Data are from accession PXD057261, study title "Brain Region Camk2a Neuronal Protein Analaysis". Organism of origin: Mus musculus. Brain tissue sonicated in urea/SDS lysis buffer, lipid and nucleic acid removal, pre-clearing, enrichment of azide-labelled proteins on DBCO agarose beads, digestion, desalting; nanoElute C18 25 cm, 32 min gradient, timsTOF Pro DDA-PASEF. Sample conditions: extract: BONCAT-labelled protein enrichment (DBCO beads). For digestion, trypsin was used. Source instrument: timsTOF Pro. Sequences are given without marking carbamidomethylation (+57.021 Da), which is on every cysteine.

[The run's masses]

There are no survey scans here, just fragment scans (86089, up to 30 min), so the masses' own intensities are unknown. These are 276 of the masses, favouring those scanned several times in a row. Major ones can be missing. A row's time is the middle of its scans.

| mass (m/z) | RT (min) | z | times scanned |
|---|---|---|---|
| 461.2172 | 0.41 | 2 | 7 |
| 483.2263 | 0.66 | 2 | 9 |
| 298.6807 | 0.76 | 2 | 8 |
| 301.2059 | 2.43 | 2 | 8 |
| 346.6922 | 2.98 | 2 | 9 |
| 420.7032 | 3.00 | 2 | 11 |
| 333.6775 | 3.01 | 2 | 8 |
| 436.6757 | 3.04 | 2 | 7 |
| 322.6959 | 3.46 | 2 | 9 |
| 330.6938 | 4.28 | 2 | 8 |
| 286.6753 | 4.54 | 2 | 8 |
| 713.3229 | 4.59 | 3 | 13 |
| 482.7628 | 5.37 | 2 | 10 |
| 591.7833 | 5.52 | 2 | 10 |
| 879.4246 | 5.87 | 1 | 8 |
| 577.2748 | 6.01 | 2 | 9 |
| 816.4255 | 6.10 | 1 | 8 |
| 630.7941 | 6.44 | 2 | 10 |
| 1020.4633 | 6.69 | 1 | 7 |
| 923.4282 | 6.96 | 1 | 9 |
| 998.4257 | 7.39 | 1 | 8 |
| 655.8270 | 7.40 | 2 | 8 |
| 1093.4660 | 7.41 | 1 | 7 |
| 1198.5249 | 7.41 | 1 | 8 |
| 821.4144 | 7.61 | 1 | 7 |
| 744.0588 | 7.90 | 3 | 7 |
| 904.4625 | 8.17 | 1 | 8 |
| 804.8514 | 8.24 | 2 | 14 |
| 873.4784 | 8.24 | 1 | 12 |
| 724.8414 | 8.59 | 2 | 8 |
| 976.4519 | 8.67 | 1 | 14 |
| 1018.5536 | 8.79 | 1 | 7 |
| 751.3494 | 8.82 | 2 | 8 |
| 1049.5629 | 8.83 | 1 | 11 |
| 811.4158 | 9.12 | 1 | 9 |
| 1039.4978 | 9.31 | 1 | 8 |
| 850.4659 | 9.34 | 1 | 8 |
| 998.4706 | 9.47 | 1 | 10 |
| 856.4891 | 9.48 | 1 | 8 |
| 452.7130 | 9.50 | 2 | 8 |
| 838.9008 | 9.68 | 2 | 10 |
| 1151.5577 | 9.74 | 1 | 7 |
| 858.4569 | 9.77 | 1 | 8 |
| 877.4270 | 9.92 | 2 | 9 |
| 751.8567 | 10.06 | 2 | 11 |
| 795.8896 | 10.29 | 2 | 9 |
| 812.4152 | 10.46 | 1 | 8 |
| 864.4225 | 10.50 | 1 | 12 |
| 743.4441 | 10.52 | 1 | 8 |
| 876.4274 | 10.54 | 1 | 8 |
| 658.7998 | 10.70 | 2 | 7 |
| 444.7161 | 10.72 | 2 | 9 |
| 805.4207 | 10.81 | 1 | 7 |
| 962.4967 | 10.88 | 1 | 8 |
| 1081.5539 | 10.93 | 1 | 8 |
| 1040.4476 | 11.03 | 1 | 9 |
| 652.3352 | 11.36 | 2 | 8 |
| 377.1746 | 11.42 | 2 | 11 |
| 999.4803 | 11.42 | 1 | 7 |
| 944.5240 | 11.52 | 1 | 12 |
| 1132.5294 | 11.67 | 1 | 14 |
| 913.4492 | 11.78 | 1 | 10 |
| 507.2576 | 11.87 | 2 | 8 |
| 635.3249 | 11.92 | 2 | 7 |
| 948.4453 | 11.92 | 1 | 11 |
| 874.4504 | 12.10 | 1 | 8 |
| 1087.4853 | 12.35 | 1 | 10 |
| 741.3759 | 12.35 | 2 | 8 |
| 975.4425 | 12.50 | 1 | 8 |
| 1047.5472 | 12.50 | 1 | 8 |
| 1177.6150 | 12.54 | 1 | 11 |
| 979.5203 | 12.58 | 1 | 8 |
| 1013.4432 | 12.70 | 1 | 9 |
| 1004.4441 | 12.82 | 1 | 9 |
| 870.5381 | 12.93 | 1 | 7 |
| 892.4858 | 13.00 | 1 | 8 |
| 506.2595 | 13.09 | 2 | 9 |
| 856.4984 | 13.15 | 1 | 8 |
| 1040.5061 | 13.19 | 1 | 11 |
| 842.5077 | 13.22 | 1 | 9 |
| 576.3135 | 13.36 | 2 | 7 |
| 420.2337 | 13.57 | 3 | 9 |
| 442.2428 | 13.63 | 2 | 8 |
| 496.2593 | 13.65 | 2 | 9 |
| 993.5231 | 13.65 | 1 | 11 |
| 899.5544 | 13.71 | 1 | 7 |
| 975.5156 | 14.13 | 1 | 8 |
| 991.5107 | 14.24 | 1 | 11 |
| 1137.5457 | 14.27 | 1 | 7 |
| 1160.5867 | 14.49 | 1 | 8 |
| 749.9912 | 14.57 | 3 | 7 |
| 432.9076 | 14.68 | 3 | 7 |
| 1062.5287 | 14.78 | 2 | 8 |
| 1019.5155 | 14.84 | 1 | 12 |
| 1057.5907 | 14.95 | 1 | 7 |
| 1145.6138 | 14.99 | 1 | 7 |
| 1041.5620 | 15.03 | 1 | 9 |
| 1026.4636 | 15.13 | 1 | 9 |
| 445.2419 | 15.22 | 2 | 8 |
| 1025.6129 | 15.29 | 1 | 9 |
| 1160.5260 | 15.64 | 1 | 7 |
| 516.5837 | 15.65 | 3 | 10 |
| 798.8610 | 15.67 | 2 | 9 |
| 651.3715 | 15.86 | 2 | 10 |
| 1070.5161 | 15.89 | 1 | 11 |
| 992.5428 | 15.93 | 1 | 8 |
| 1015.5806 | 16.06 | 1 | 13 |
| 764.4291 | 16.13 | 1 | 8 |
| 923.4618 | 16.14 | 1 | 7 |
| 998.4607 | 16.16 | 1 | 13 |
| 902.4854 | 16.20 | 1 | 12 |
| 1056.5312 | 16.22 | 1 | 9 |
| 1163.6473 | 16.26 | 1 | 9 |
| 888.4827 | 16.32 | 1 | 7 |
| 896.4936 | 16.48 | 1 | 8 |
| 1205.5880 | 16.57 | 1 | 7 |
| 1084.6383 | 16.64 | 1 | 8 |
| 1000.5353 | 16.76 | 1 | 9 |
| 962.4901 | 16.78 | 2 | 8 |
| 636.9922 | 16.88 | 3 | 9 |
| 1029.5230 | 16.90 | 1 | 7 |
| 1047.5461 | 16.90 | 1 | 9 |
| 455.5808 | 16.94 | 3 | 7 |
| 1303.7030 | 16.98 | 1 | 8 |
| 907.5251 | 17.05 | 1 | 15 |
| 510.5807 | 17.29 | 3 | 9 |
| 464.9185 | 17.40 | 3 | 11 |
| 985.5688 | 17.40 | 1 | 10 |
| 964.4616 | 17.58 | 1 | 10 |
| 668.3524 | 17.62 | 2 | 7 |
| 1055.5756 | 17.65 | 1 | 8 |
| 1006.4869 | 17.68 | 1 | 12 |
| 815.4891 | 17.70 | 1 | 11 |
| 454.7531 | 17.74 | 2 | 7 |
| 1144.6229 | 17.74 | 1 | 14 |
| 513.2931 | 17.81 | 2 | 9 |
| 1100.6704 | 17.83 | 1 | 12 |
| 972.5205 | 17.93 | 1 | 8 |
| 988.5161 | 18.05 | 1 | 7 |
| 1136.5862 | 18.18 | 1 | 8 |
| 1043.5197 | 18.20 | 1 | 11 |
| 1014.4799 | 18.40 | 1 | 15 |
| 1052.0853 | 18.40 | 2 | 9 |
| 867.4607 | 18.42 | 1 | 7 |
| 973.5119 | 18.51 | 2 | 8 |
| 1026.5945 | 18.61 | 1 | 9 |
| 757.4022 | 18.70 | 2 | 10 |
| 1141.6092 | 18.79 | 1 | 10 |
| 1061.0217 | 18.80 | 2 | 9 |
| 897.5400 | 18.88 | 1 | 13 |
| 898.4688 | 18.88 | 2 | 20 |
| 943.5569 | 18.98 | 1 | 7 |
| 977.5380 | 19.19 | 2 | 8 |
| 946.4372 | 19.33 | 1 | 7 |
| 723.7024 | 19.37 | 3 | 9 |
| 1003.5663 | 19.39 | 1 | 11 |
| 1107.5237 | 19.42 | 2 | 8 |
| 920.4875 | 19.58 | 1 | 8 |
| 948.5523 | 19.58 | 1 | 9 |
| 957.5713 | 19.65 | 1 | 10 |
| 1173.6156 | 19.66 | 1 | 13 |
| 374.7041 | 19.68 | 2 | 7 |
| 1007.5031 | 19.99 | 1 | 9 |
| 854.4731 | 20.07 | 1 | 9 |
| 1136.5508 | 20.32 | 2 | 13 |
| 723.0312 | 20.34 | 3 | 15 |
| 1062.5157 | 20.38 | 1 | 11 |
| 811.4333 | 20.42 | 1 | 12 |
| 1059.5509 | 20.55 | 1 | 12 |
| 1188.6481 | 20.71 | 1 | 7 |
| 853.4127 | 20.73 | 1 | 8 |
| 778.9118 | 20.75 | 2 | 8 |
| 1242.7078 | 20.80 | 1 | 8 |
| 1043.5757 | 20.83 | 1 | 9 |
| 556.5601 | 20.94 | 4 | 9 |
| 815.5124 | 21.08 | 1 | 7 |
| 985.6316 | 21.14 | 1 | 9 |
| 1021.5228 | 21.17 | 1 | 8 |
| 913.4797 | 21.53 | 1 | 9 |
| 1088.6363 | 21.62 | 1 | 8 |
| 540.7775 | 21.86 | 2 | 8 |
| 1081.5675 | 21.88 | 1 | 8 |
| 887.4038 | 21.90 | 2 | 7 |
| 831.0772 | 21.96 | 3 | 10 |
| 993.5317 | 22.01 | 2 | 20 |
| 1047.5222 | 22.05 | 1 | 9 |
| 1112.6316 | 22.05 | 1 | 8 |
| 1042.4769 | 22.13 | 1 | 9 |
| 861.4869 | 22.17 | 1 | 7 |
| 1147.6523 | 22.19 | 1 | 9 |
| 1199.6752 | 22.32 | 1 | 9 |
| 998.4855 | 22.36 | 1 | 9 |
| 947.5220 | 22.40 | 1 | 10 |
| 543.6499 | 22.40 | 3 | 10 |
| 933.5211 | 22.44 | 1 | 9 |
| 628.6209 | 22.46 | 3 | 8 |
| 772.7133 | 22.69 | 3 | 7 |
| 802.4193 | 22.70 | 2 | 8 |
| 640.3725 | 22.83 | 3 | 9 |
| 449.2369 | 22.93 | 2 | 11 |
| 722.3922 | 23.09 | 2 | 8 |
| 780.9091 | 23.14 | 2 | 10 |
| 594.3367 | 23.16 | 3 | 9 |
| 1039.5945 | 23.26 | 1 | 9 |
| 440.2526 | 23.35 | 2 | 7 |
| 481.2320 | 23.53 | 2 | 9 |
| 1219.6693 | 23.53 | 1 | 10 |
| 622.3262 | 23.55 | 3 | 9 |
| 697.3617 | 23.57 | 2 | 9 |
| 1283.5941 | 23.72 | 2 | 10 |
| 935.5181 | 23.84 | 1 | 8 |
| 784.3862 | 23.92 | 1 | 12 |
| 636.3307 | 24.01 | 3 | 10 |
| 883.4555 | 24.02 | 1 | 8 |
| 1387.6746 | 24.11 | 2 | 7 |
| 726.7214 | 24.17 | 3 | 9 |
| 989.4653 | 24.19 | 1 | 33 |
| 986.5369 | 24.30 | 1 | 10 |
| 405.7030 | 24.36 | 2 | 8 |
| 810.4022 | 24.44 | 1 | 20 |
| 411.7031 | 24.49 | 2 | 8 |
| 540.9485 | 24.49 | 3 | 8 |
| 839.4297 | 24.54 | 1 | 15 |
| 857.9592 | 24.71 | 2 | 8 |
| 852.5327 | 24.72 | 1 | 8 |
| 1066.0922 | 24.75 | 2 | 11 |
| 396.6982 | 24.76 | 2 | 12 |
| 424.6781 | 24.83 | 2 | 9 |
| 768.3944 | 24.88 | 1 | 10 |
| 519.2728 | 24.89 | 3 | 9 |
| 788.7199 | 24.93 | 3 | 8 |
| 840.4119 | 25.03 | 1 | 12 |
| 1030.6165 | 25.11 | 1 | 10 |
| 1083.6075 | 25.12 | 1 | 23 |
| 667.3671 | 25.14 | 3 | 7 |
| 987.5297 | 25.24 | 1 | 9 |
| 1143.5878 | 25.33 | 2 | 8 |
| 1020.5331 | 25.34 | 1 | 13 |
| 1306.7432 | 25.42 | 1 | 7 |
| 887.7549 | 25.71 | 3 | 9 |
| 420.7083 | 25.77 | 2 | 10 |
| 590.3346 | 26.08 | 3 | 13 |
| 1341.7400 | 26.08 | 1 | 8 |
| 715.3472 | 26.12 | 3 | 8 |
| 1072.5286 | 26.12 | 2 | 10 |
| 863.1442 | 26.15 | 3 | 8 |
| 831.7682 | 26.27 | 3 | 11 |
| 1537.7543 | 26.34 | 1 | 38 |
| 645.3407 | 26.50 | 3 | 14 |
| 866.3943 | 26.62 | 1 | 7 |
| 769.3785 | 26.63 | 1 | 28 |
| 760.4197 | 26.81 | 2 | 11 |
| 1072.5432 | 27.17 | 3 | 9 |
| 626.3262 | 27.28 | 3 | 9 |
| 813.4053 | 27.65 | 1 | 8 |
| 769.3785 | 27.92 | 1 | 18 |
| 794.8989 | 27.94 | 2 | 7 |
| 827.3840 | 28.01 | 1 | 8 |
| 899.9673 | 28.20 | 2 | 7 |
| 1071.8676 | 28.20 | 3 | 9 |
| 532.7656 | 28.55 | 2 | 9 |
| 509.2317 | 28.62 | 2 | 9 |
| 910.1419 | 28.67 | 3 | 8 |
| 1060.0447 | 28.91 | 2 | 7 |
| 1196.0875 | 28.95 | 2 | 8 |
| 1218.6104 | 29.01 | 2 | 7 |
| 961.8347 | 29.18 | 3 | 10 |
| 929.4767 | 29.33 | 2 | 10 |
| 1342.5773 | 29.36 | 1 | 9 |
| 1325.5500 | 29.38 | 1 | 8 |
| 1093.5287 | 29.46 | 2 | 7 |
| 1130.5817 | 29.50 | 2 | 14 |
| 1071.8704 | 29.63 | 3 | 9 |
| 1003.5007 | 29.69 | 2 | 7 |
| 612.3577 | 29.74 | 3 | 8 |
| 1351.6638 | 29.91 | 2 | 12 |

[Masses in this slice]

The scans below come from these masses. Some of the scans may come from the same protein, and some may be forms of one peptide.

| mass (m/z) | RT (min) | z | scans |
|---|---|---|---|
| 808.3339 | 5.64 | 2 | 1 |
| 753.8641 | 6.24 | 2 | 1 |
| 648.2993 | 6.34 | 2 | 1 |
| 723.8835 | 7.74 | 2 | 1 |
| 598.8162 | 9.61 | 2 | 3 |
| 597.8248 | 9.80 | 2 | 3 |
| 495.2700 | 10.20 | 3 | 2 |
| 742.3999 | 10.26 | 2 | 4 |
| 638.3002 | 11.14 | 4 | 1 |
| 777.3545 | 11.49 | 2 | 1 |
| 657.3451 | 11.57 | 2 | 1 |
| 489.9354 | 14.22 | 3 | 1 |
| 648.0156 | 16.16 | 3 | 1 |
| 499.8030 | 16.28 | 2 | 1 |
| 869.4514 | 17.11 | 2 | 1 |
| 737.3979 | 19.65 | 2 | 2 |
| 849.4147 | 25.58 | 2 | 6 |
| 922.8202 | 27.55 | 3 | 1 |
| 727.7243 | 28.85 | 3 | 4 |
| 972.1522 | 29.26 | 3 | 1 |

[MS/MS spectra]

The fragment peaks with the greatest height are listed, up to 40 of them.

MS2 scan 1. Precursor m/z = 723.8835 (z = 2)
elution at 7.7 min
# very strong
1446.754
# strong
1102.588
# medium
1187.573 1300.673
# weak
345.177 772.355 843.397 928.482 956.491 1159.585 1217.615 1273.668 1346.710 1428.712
What each peak is: 1102.59 y9, 1217.62 y10 +D, 345.18 b3 +TKD, 1187.57 b10, 1446.75 precursor
Matches:
* TKDPPRYEEAIK (0.90)

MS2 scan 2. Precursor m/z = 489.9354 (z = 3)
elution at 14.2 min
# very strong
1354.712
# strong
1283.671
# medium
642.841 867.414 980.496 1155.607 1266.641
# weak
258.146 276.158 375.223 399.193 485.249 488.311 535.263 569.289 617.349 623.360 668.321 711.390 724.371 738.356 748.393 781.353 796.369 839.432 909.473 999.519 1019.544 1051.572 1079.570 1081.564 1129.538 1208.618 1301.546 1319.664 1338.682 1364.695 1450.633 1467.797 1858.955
What each peak is: 276.16 y2 +EK, 375.22 y3 +V, 488.31 y4 +L, 617.35 y5 +E, 748.39 y6 +M, 999.52 y9 +PGP, 1155.61 y10 +R, 1283.67 y11 +Q, 1354.71 y12 +A, 623.36 b6, 980.50 b9 +PME, 258.15 y2-H2O, 1266.64 y11-NH3, 1467.80 precursor
Matches:
* IAQRPGPMELVEK (0.99)

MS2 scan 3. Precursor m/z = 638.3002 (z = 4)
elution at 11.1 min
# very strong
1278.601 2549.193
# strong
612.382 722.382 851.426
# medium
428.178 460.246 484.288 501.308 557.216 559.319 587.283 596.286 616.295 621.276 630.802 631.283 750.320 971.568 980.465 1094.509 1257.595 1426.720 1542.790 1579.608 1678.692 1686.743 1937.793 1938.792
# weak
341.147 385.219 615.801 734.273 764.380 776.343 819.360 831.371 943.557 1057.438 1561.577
What each peak is: 385.22 b3 +RVE, 484.29 b4 +V, 612.38 b5 +K, 971.57 b8 +PYV
Matches:
* RVEVKPYVLDDQLCDECQGAR (0.90)

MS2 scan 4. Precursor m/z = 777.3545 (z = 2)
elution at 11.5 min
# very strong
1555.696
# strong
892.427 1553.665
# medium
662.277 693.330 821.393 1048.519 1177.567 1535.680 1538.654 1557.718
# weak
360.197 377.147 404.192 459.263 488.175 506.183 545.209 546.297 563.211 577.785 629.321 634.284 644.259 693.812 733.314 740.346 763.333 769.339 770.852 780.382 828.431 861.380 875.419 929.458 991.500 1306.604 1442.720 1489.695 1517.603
What each peak is: none
Matches: no reliable match

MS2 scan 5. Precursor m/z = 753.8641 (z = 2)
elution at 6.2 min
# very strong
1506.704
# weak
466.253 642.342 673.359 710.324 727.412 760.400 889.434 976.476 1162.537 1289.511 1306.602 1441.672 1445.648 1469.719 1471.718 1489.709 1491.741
What each peak is: 673.36 y6, 760.40 y7 +S, 889.43 y8 +E, 976.48 y9 +S, 1162.54 y11 +GE, 1306.60 y13 +GS, 1506.70 precursor
Matches:
* SLGSGESESESRPGK (0.90)

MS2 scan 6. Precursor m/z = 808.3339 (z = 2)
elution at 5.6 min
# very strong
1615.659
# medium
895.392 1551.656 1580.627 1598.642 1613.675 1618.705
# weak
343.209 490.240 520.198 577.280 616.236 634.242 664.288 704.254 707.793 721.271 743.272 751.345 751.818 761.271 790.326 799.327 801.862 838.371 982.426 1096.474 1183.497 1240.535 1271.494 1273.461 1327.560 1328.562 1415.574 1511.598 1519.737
What each peak is: 343.21 y3 +PAR, 490.24 y4 +M(+15.99), 577.28 y5 +S, 751.35 y7 +SS, 838.37 y8 +S, 895.39 y9 +G, 982.43 y10 +S, 1096.47 y11 +N, 1183.50 y12 +S, 1240.54 y13 +G, 1327.56 y14 +S, 664.29 y14^2, 707.79 y15^2 +S, 520.20 b6, 634.24 b7 +N, 721.27 b8 +S, 1273.46 b14, 616.24 b7-H2O, 704.25 b8-NH3, 761.27 b9-NH3, 799.33 precursor-H2O^2, 1615.66 precursor, 1328.56 y14+i
Matches:
* NSSSGSNSGSSSSM(+15.99)PAR (0.99)

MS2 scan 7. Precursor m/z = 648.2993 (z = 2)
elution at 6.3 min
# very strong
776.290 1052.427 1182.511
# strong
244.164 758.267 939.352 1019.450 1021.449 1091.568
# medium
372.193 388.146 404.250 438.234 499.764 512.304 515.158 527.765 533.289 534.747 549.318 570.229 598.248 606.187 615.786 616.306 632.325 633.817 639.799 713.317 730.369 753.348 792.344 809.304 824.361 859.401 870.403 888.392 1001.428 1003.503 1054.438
What each peak is: 244.16 y2 +PK, 730.37 y6, 859.40 y7 +E, 1019.45 y8 +C, 1182.51 y9 +Y, 809.30 b6, 1052.43 b8 +KD, 1001.43 y8-H2O, 639.80 precursor-NH3^2
Matches:
* LYCENEKDPK (0.99)

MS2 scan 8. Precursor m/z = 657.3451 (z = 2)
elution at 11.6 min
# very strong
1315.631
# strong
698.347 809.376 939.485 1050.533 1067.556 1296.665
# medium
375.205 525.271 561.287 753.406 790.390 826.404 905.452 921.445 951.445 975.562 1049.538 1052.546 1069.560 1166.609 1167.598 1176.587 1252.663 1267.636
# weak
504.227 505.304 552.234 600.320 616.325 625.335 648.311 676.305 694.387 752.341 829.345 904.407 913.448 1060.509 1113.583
What each peak is: 561.29 y5, 698.35 y6 +H, 826.40 y7 +Q, 1067.56 y9 +QL, 1166.61 y10 +V, 375.21 b3 +FVQ, 753.41 b6 +LQH, 939.49 b8 +GE, 1052.55 b9 +I, 1167.60 b10 +D, 809.38 y7-NH3, 1049.54 y9-H2O, 1050.53 y9-NH3, 525.27 y9-H2O^2, 921.45 b8-H2O
Matches:
* FVQLQHGEIDK (0.99)

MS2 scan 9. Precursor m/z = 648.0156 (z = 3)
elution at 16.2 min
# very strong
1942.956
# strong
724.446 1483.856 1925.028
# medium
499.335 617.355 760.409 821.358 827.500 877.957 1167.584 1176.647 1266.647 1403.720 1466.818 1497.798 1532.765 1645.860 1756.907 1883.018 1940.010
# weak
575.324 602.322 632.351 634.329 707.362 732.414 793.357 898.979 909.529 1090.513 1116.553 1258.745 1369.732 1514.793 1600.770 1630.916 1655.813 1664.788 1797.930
What each peak is: 499.34 y4, 724.45 y6 +PQ, 909.53 y8 +GQ, 1258.75 y11 +HVL, 1483.86 y13 +PQ, 1630.92 y14 +F, 821.36 b7, 1466.82 y13-NH3, 632.35 internal PQHVLG
Matches:
* (-17.03)-QEAFPQHVLGQPQPVRK (0.99)

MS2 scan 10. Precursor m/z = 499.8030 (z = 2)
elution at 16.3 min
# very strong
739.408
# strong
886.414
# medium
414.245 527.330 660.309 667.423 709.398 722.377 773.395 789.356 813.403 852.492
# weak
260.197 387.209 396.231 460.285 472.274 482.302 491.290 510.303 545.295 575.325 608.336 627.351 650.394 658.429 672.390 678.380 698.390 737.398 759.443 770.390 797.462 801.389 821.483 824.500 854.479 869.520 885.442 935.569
What each peak is: 260.20 y2 +IK, 472.27 y4 +PD, 672.39 y6 +SL, 414.25 b4, 527.33 b5 +L, 739.41 b7 +PD, 852.49 b8 +I, 396.23 b4-H2O, 510.30 b5-NH3, 722.38 b7-NH3, 824.50 a8, 491.29 precursor-NH3^2
Matches:
* RGLSLPDIK (0.99)

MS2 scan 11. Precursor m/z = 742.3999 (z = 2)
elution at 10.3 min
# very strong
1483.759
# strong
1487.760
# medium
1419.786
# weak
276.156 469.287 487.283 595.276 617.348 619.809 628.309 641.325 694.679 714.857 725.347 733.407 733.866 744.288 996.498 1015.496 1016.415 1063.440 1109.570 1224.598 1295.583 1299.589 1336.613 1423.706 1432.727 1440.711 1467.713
Against scan 2, the neutral mass is about 16.00 Da heavier. The peaks in common include scan 2's y2 and y5. Shifted by that mass: scan 2's b9 to 996.50.
What each peak is: 276.16 y2 +EK, 617.35 y5 +ELV, 1015.50 y9, 469.29 b4, 996.50 b9, 1109.57 b10 +L, 641.33 y11-H2O^2, 733.41 precursor-H2O^2
Matches:
* IAQRPGPM(+15.99)ELVEK (0.90)

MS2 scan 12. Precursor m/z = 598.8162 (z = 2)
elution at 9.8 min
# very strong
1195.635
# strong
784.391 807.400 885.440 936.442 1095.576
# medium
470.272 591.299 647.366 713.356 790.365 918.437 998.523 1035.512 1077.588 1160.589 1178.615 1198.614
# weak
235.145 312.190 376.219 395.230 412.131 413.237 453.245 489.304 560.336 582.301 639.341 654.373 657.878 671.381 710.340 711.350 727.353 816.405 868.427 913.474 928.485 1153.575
What each peak is: 470.27 y4, 713.36 y6 +DQ, 784.39 y7 +A, 885.44 y8 +T, 998.52 y9 +L, 1095.58 y10 +P, 312.19 b3 +TPL, 413.24 b4 +T, 727.35 b7 +ADQ, 453.25 y4-NH3, 395.23 b4-H2O, 710.34 b7-NH3
Matches:
* TPLTADQPPTR (0.99)

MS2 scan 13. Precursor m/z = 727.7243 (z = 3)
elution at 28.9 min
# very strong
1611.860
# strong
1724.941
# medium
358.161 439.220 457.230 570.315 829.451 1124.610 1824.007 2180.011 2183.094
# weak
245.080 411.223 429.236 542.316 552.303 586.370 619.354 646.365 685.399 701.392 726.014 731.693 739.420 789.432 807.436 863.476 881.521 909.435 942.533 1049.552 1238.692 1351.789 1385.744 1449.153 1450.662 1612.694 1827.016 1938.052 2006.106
What each peak is: 1238.69 y11, 1385.74 y12 +F, 1611.86 y14 +PE, 1724.94 y15 +L, 1824.01 y16 +V, 245.08 b2 +ED, 358.16 b3 +L, 457.23 b4 +V, 570.32 b5 +L, 439.22 b4-H2O, 552.30 b5-H2O, 429.24 a4, 542.32 a5
Matches:
* EDLVLPEFLQLPSQRPGSR (0.90)
Looks chimeric with: RISVQTPVDQLLQDGLQLR [z=3] - 586.37 y5, 685.40 b6, 701.39 y6, 829.45 y7, 881.52 b8, 942.53 y8, 1124.61 b10

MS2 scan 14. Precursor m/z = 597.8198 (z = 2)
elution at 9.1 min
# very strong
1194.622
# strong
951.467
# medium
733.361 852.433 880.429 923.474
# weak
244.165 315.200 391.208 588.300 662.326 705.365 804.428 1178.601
What each peak is: 244.17 y2 +PK, 315.20 y3 +A, 804.43 y8, 391.21 b3 +YAR, 662.33 b6 +PSS, 733.36 b7 +A, 880.43 b8 +F, 951.47 b9 +A, 705.37 a7, 852.43 a8, 923.47 a9, 1194.62 precursor
Matches:
* YARPSSAFAPK (0.99)

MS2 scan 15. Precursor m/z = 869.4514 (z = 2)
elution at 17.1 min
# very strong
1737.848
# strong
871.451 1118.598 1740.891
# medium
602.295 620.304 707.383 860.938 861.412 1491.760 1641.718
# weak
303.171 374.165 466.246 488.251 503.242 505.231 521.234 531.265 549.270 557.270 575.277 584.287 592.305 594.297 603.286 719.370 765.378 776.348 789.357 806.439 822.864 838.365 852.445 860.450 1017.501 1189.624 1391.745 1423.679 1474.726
What each peak is: 466.25 y3 +YQR, 594.30 y4 +Q, 707.38 y5 +L, 806.44 y6 +V, 1118.60 y9 +PNT, 1189.62 y10 +A, 1491.76 y13 +TNS, 549.27 b5, 620.30 b6 +A, 1474.73 y13-NH3, 531.27 b5-H2O, 602.30 b6-H2O, 603.29 b6-NH3, 592.31 a6, 860.45 precursor-H2O^2, 860.94 precursor-NH3^2, 374.17 internal TNSA
Matches:
* VFTNSAPNTVLQYQR (0.99)

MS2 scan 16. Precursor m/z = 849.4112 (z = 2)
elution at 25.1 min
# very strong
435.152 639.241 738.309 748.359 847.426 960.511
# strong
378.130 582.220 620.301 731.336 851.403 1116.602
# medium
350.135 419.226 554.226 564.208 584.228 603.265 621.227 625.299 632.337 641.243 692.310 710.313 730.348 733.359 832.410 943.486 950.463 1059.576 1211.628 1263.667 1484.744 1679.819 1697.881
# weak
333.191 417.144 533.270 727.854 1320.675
What each peak is: 419.23 y4, 533.27 y5 +N, 620.30 y6 +S, 748.36 y7 +Q, 847.43 y8 +V, 960.51 y9 +L, 1059.58 y10 +V, 1116.60 y11 +G, 1263.67 y12 +F, 632.34 y12^2, 378.13 b3 +(+42.01)-GDY, 435.15 b4 +G, 582.22 b5 +F, 639.24 b6 +G, 738.31 b7 +V, 950.46 b9 +LV, 730.35 y7-H2O, 731.34 y7-NH3, 943.49 y9-NH3, 417.14 b4-H2O, 564.21 b5-H2O, 621.23 b6-H2O, 350.14 a3, 554.23 a5, 710.31 a7
Matches:
* (+42.01)-GDYGFGVLVQSNTGNK (0.99)

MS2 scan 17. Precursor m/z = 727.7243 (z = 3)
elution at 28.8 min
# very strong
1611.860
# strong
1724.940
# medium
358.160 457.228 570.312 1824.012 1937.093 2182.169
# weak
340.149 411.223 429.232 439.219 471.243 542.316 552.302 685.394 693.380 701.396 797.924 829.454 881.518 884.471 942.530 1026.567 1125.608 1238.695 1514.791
Same precursor as scan 13 and at about the same time. Recurring here: that scan's b3, b4, b5, y11, y14, y15 and y16.
What each peak is: 884.47 y8, 1125.61 y10 +QL, 1238.70 y11 +L, 693.38 y12^2 +F, 1514.79 y13 +E, 1611.86 y14 +P, 1724.94 y15 +L, 1824.01 y16 +V, 1937.09 y17 +L, 1026.57 y18^2 +D, 358.16 b3 +EDL, 457.23 b4 +V, 570.31 b5 +L, 797.92 y14-NH3^2, 340.15 b3-H2O, 439.22 b4-H2O, 552.30 b5-H2O, 429.23 a4, 542.32 a5
Matches:
* EDLVLPEFLQLPSQRPGSR (0.99)
Looks chimeric with: RISVQTPVDQLLQDGLQLR [z=3] - 685.39 b6, 701.40 y6, 829.45 y7, 881.52 b8, 942.53 y8

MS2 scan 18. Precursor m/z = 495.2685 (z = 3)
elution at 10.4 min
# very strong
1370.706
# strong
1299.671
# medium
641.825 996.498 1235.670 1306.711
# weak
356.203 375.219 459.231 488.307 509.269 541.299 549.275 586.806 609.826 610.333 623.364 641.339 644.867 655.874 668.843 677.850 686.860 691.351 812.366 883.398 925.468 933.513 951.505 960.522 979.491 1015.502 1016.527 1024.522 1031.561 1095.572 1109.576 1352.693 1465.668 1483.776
The same neutral mass as scan 11, at another charge and at about the same time. The peaks in common include scan 11's b9, b10 and y9.
What each peak is: 375.22 y3 +VEK, 488.31 y4 +L, 1015.50 y9, 1299.67 y11 +QR, 1370.71 y12 +A, 623.36 b6, 996.50 b9 +PM(+15.99)E, 1109.58 b10 +L, 1235.67 y11-CH4SO, 641.34 y11-H2O^2, 641.83 y11-NH3^2, 1306.71 y12-CH4SO, 1352.69 y12-H2O, 356.20 internal AQR
Matches:
* IAQRPGPM(+15.99)ELVEK (0.99)

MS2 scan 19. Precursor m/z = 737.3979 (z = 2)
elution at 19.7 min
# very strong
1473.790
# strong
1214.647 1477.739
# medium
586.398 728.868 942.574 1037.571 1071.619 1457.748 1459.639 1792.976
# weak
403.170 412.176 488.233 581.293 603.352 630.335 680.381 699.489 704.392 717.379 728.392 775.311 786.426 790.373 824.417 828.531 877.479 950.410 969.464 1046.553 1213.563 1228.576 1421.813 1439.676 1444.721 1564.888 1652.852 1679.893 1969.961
What each peak is: 586.40 y5, 699.49 y6 +I, 828.53 y7 +E, 942.57 y8 +N, 1071.62 y9 +E, 775.31 b7, 728.39 precursor-H2O^2, 1473.79 precursor
Matches:
* DSSLENEIAVLKR (0.90)

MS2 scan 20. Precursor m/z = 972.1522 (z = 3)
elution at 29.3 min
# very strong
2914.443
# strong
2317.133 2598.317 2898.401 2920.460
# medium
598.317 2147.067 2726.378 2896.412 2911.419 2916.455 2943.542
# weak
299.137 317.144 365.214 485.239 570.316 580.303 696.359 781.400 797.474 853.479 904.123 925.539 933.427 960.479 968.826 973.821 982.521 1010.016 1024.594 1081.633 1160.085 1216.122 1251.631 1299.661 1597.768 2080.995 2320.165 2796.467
What each peak is: 2317.13 y20, 2598.32 y23 +PAL, 1299.66 y23^2, 2726.38 y24 +Q, 317.14 b3 +STQ, 485.24 b5 +PA, 598.32 b6 +L, 299.14 b3-H2O, 580.30 b6-H2O, 2914.44 precursor
Matches:
* STQPALPEVSSVHSQQM(+15.99)DDLFDILIK (0.60)

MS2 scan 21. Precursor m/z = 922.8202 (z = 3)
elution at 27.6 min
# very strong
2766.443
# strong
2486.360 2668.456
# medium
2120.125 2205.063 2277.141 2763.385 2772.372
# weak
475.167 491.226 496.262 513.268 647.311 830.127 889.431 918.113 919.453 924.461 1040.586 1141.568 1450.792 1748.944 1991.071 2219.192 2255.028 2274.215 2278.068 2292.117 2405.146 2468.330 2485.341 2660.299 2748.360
What each peak is: 1040.59 y9, 1450.79 y13, 1748.94 y16 +GQL, 1991.07 y18 +EL, 2120.13 y19 +E, 2219.19 y20 +V, 2486.36 y23 +PLG, 491.23 b4, 647.31 b6 +GV, 2468.33 y23-H2O, 2766.44 precursor
Matches:
* S(+79.97)LPLGVEELGQLPLAEGPCGRPLRK (0.90)

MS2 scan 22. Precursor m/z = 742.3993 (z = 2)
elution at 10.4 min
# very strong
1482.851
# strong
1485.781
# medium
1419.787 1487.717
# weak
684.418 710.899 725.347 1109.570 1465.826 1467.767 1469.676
What each peak is: 1109.57 b10
Matches:
* IAQRPGPM(+15.99)ELVEK (0.60)

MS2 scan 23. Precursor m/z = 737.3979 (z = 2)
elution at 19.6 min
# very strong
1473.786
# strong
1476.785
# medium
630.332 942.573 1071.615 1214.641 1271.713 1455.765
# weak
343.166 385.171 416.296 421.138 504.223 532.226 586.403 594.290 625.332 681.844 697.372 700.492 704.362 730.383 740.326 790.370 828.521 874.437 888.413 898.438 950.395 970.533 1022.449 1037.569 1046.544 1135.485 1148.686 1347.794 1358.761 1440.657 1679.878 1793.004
The same precursor as scan 19 and at about the same time. The peaks in common include scan 19's y5, y7, y8 and y9.
What each peak is: 416.30 y3 +LKR, 586.40 y5 +AV, 828.52 y7 +EI, 942.57 y8 +N, 1071.62 y9 +E, 1271.71 y11 +SL, 1358.76 y12 +S, 532.23 b5, 385.17 b4-H2O, 1473.79 precursor
Matches:
* DSSLENEIAVLKR (0.90)

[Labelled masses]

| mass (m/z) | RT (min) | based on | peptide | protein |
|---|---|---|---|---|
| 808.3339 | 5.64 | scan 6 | NSSSGSNSGSSSSM(+15.99)PAR | Mrtfb |
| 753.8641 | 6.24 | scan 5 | SLGSGESESESRPGK | Rgs14 |
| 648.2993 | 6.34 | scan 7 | LYCENEKDPK | Iars2 |
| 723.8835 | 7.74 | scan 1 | TKDPPRYEEAIK | Mrtfb |
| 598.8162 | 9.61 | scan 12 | TPLTADQPPTR | Mrtfb |
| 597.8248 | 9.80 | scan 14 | YARPSSAFAPK | Cpeb4 |
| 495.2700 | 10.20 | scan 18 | IAQRPGPM(+15.99)ELVEK | Mrtfb (or a close relative) |
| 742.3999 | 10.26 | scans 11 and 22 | IAQRPGPM(+15.99)ELVEK | Mrtfb (or a close relative) |
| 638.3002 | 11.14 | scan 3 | RVEVKPYVLDDQLCDECQGAR | Cpeb4 |
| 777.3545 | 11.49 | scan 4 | no label | - |
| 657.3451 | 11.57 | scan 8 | FVQLQHGEIDK | Cpeb4 |
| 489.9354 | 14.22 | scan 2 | IAQRPGPMELVEK | Mrtfb (or a close relative) |
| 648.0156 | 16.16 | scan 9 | (-17.03)-QEAFPQHVLGQPQPVRK | Mrtfb |
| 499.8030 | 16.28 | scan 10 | RGLSLPDIK | Rgs14 |
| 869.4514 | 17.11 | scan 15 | VFTNSAPNTVLQYQR | Mrtfb |
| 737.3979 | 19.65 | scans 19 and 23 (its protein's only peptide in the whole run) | DSSLENEIAVLKR | Camk1g (rests on one peptide) |
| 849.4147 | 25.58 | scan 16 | (+42.01)-GDYGFGVLVQSNTGNK | Cpeb4 |
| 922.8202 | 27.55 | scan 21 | S(+79.97)LPLGVEELGQLPLAEGPCGRPLRK | Rgs14 |
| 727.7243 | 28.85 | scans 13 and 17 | EDLVLPEFLQLPSQRPGSR | Rgs14 |
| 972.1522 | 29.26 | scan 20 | STQPALPEVSSVHSQQM(+15.99)DDLFDILIK (uncertain) | Mrtfb, if the peptide is right |

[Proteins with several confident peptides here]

- Scans 1, 2, 6, 9, 11, 12, 15 and 18: 6 peptides of Myocardin-related transcription factor B (Mrtfb, P59759). These scans cover residues 134-146, 234-244, 358-374, 767-798 and 860-871 of its 1080 residues. 1 of the peptides could also come from a close relative. Scans 20 and 22 may belong here too.
- Scans 3, 8, 14 and 16: 4 peptides of Cytoplasmic polyadenylation element-binding protein 4 (Cpeb4, Q7TN98). These scans cover residues 2-17, 348-358 and 643-674 of its 729 residues.
- Scans 5, 10, 13, 17 and 21: 4 peptides of Regulator of G-protein signaling 14 (Rgs14, P97492). These scans cover residues 218-242, 289-303, 336-344 and 525-543 of its 547 residues.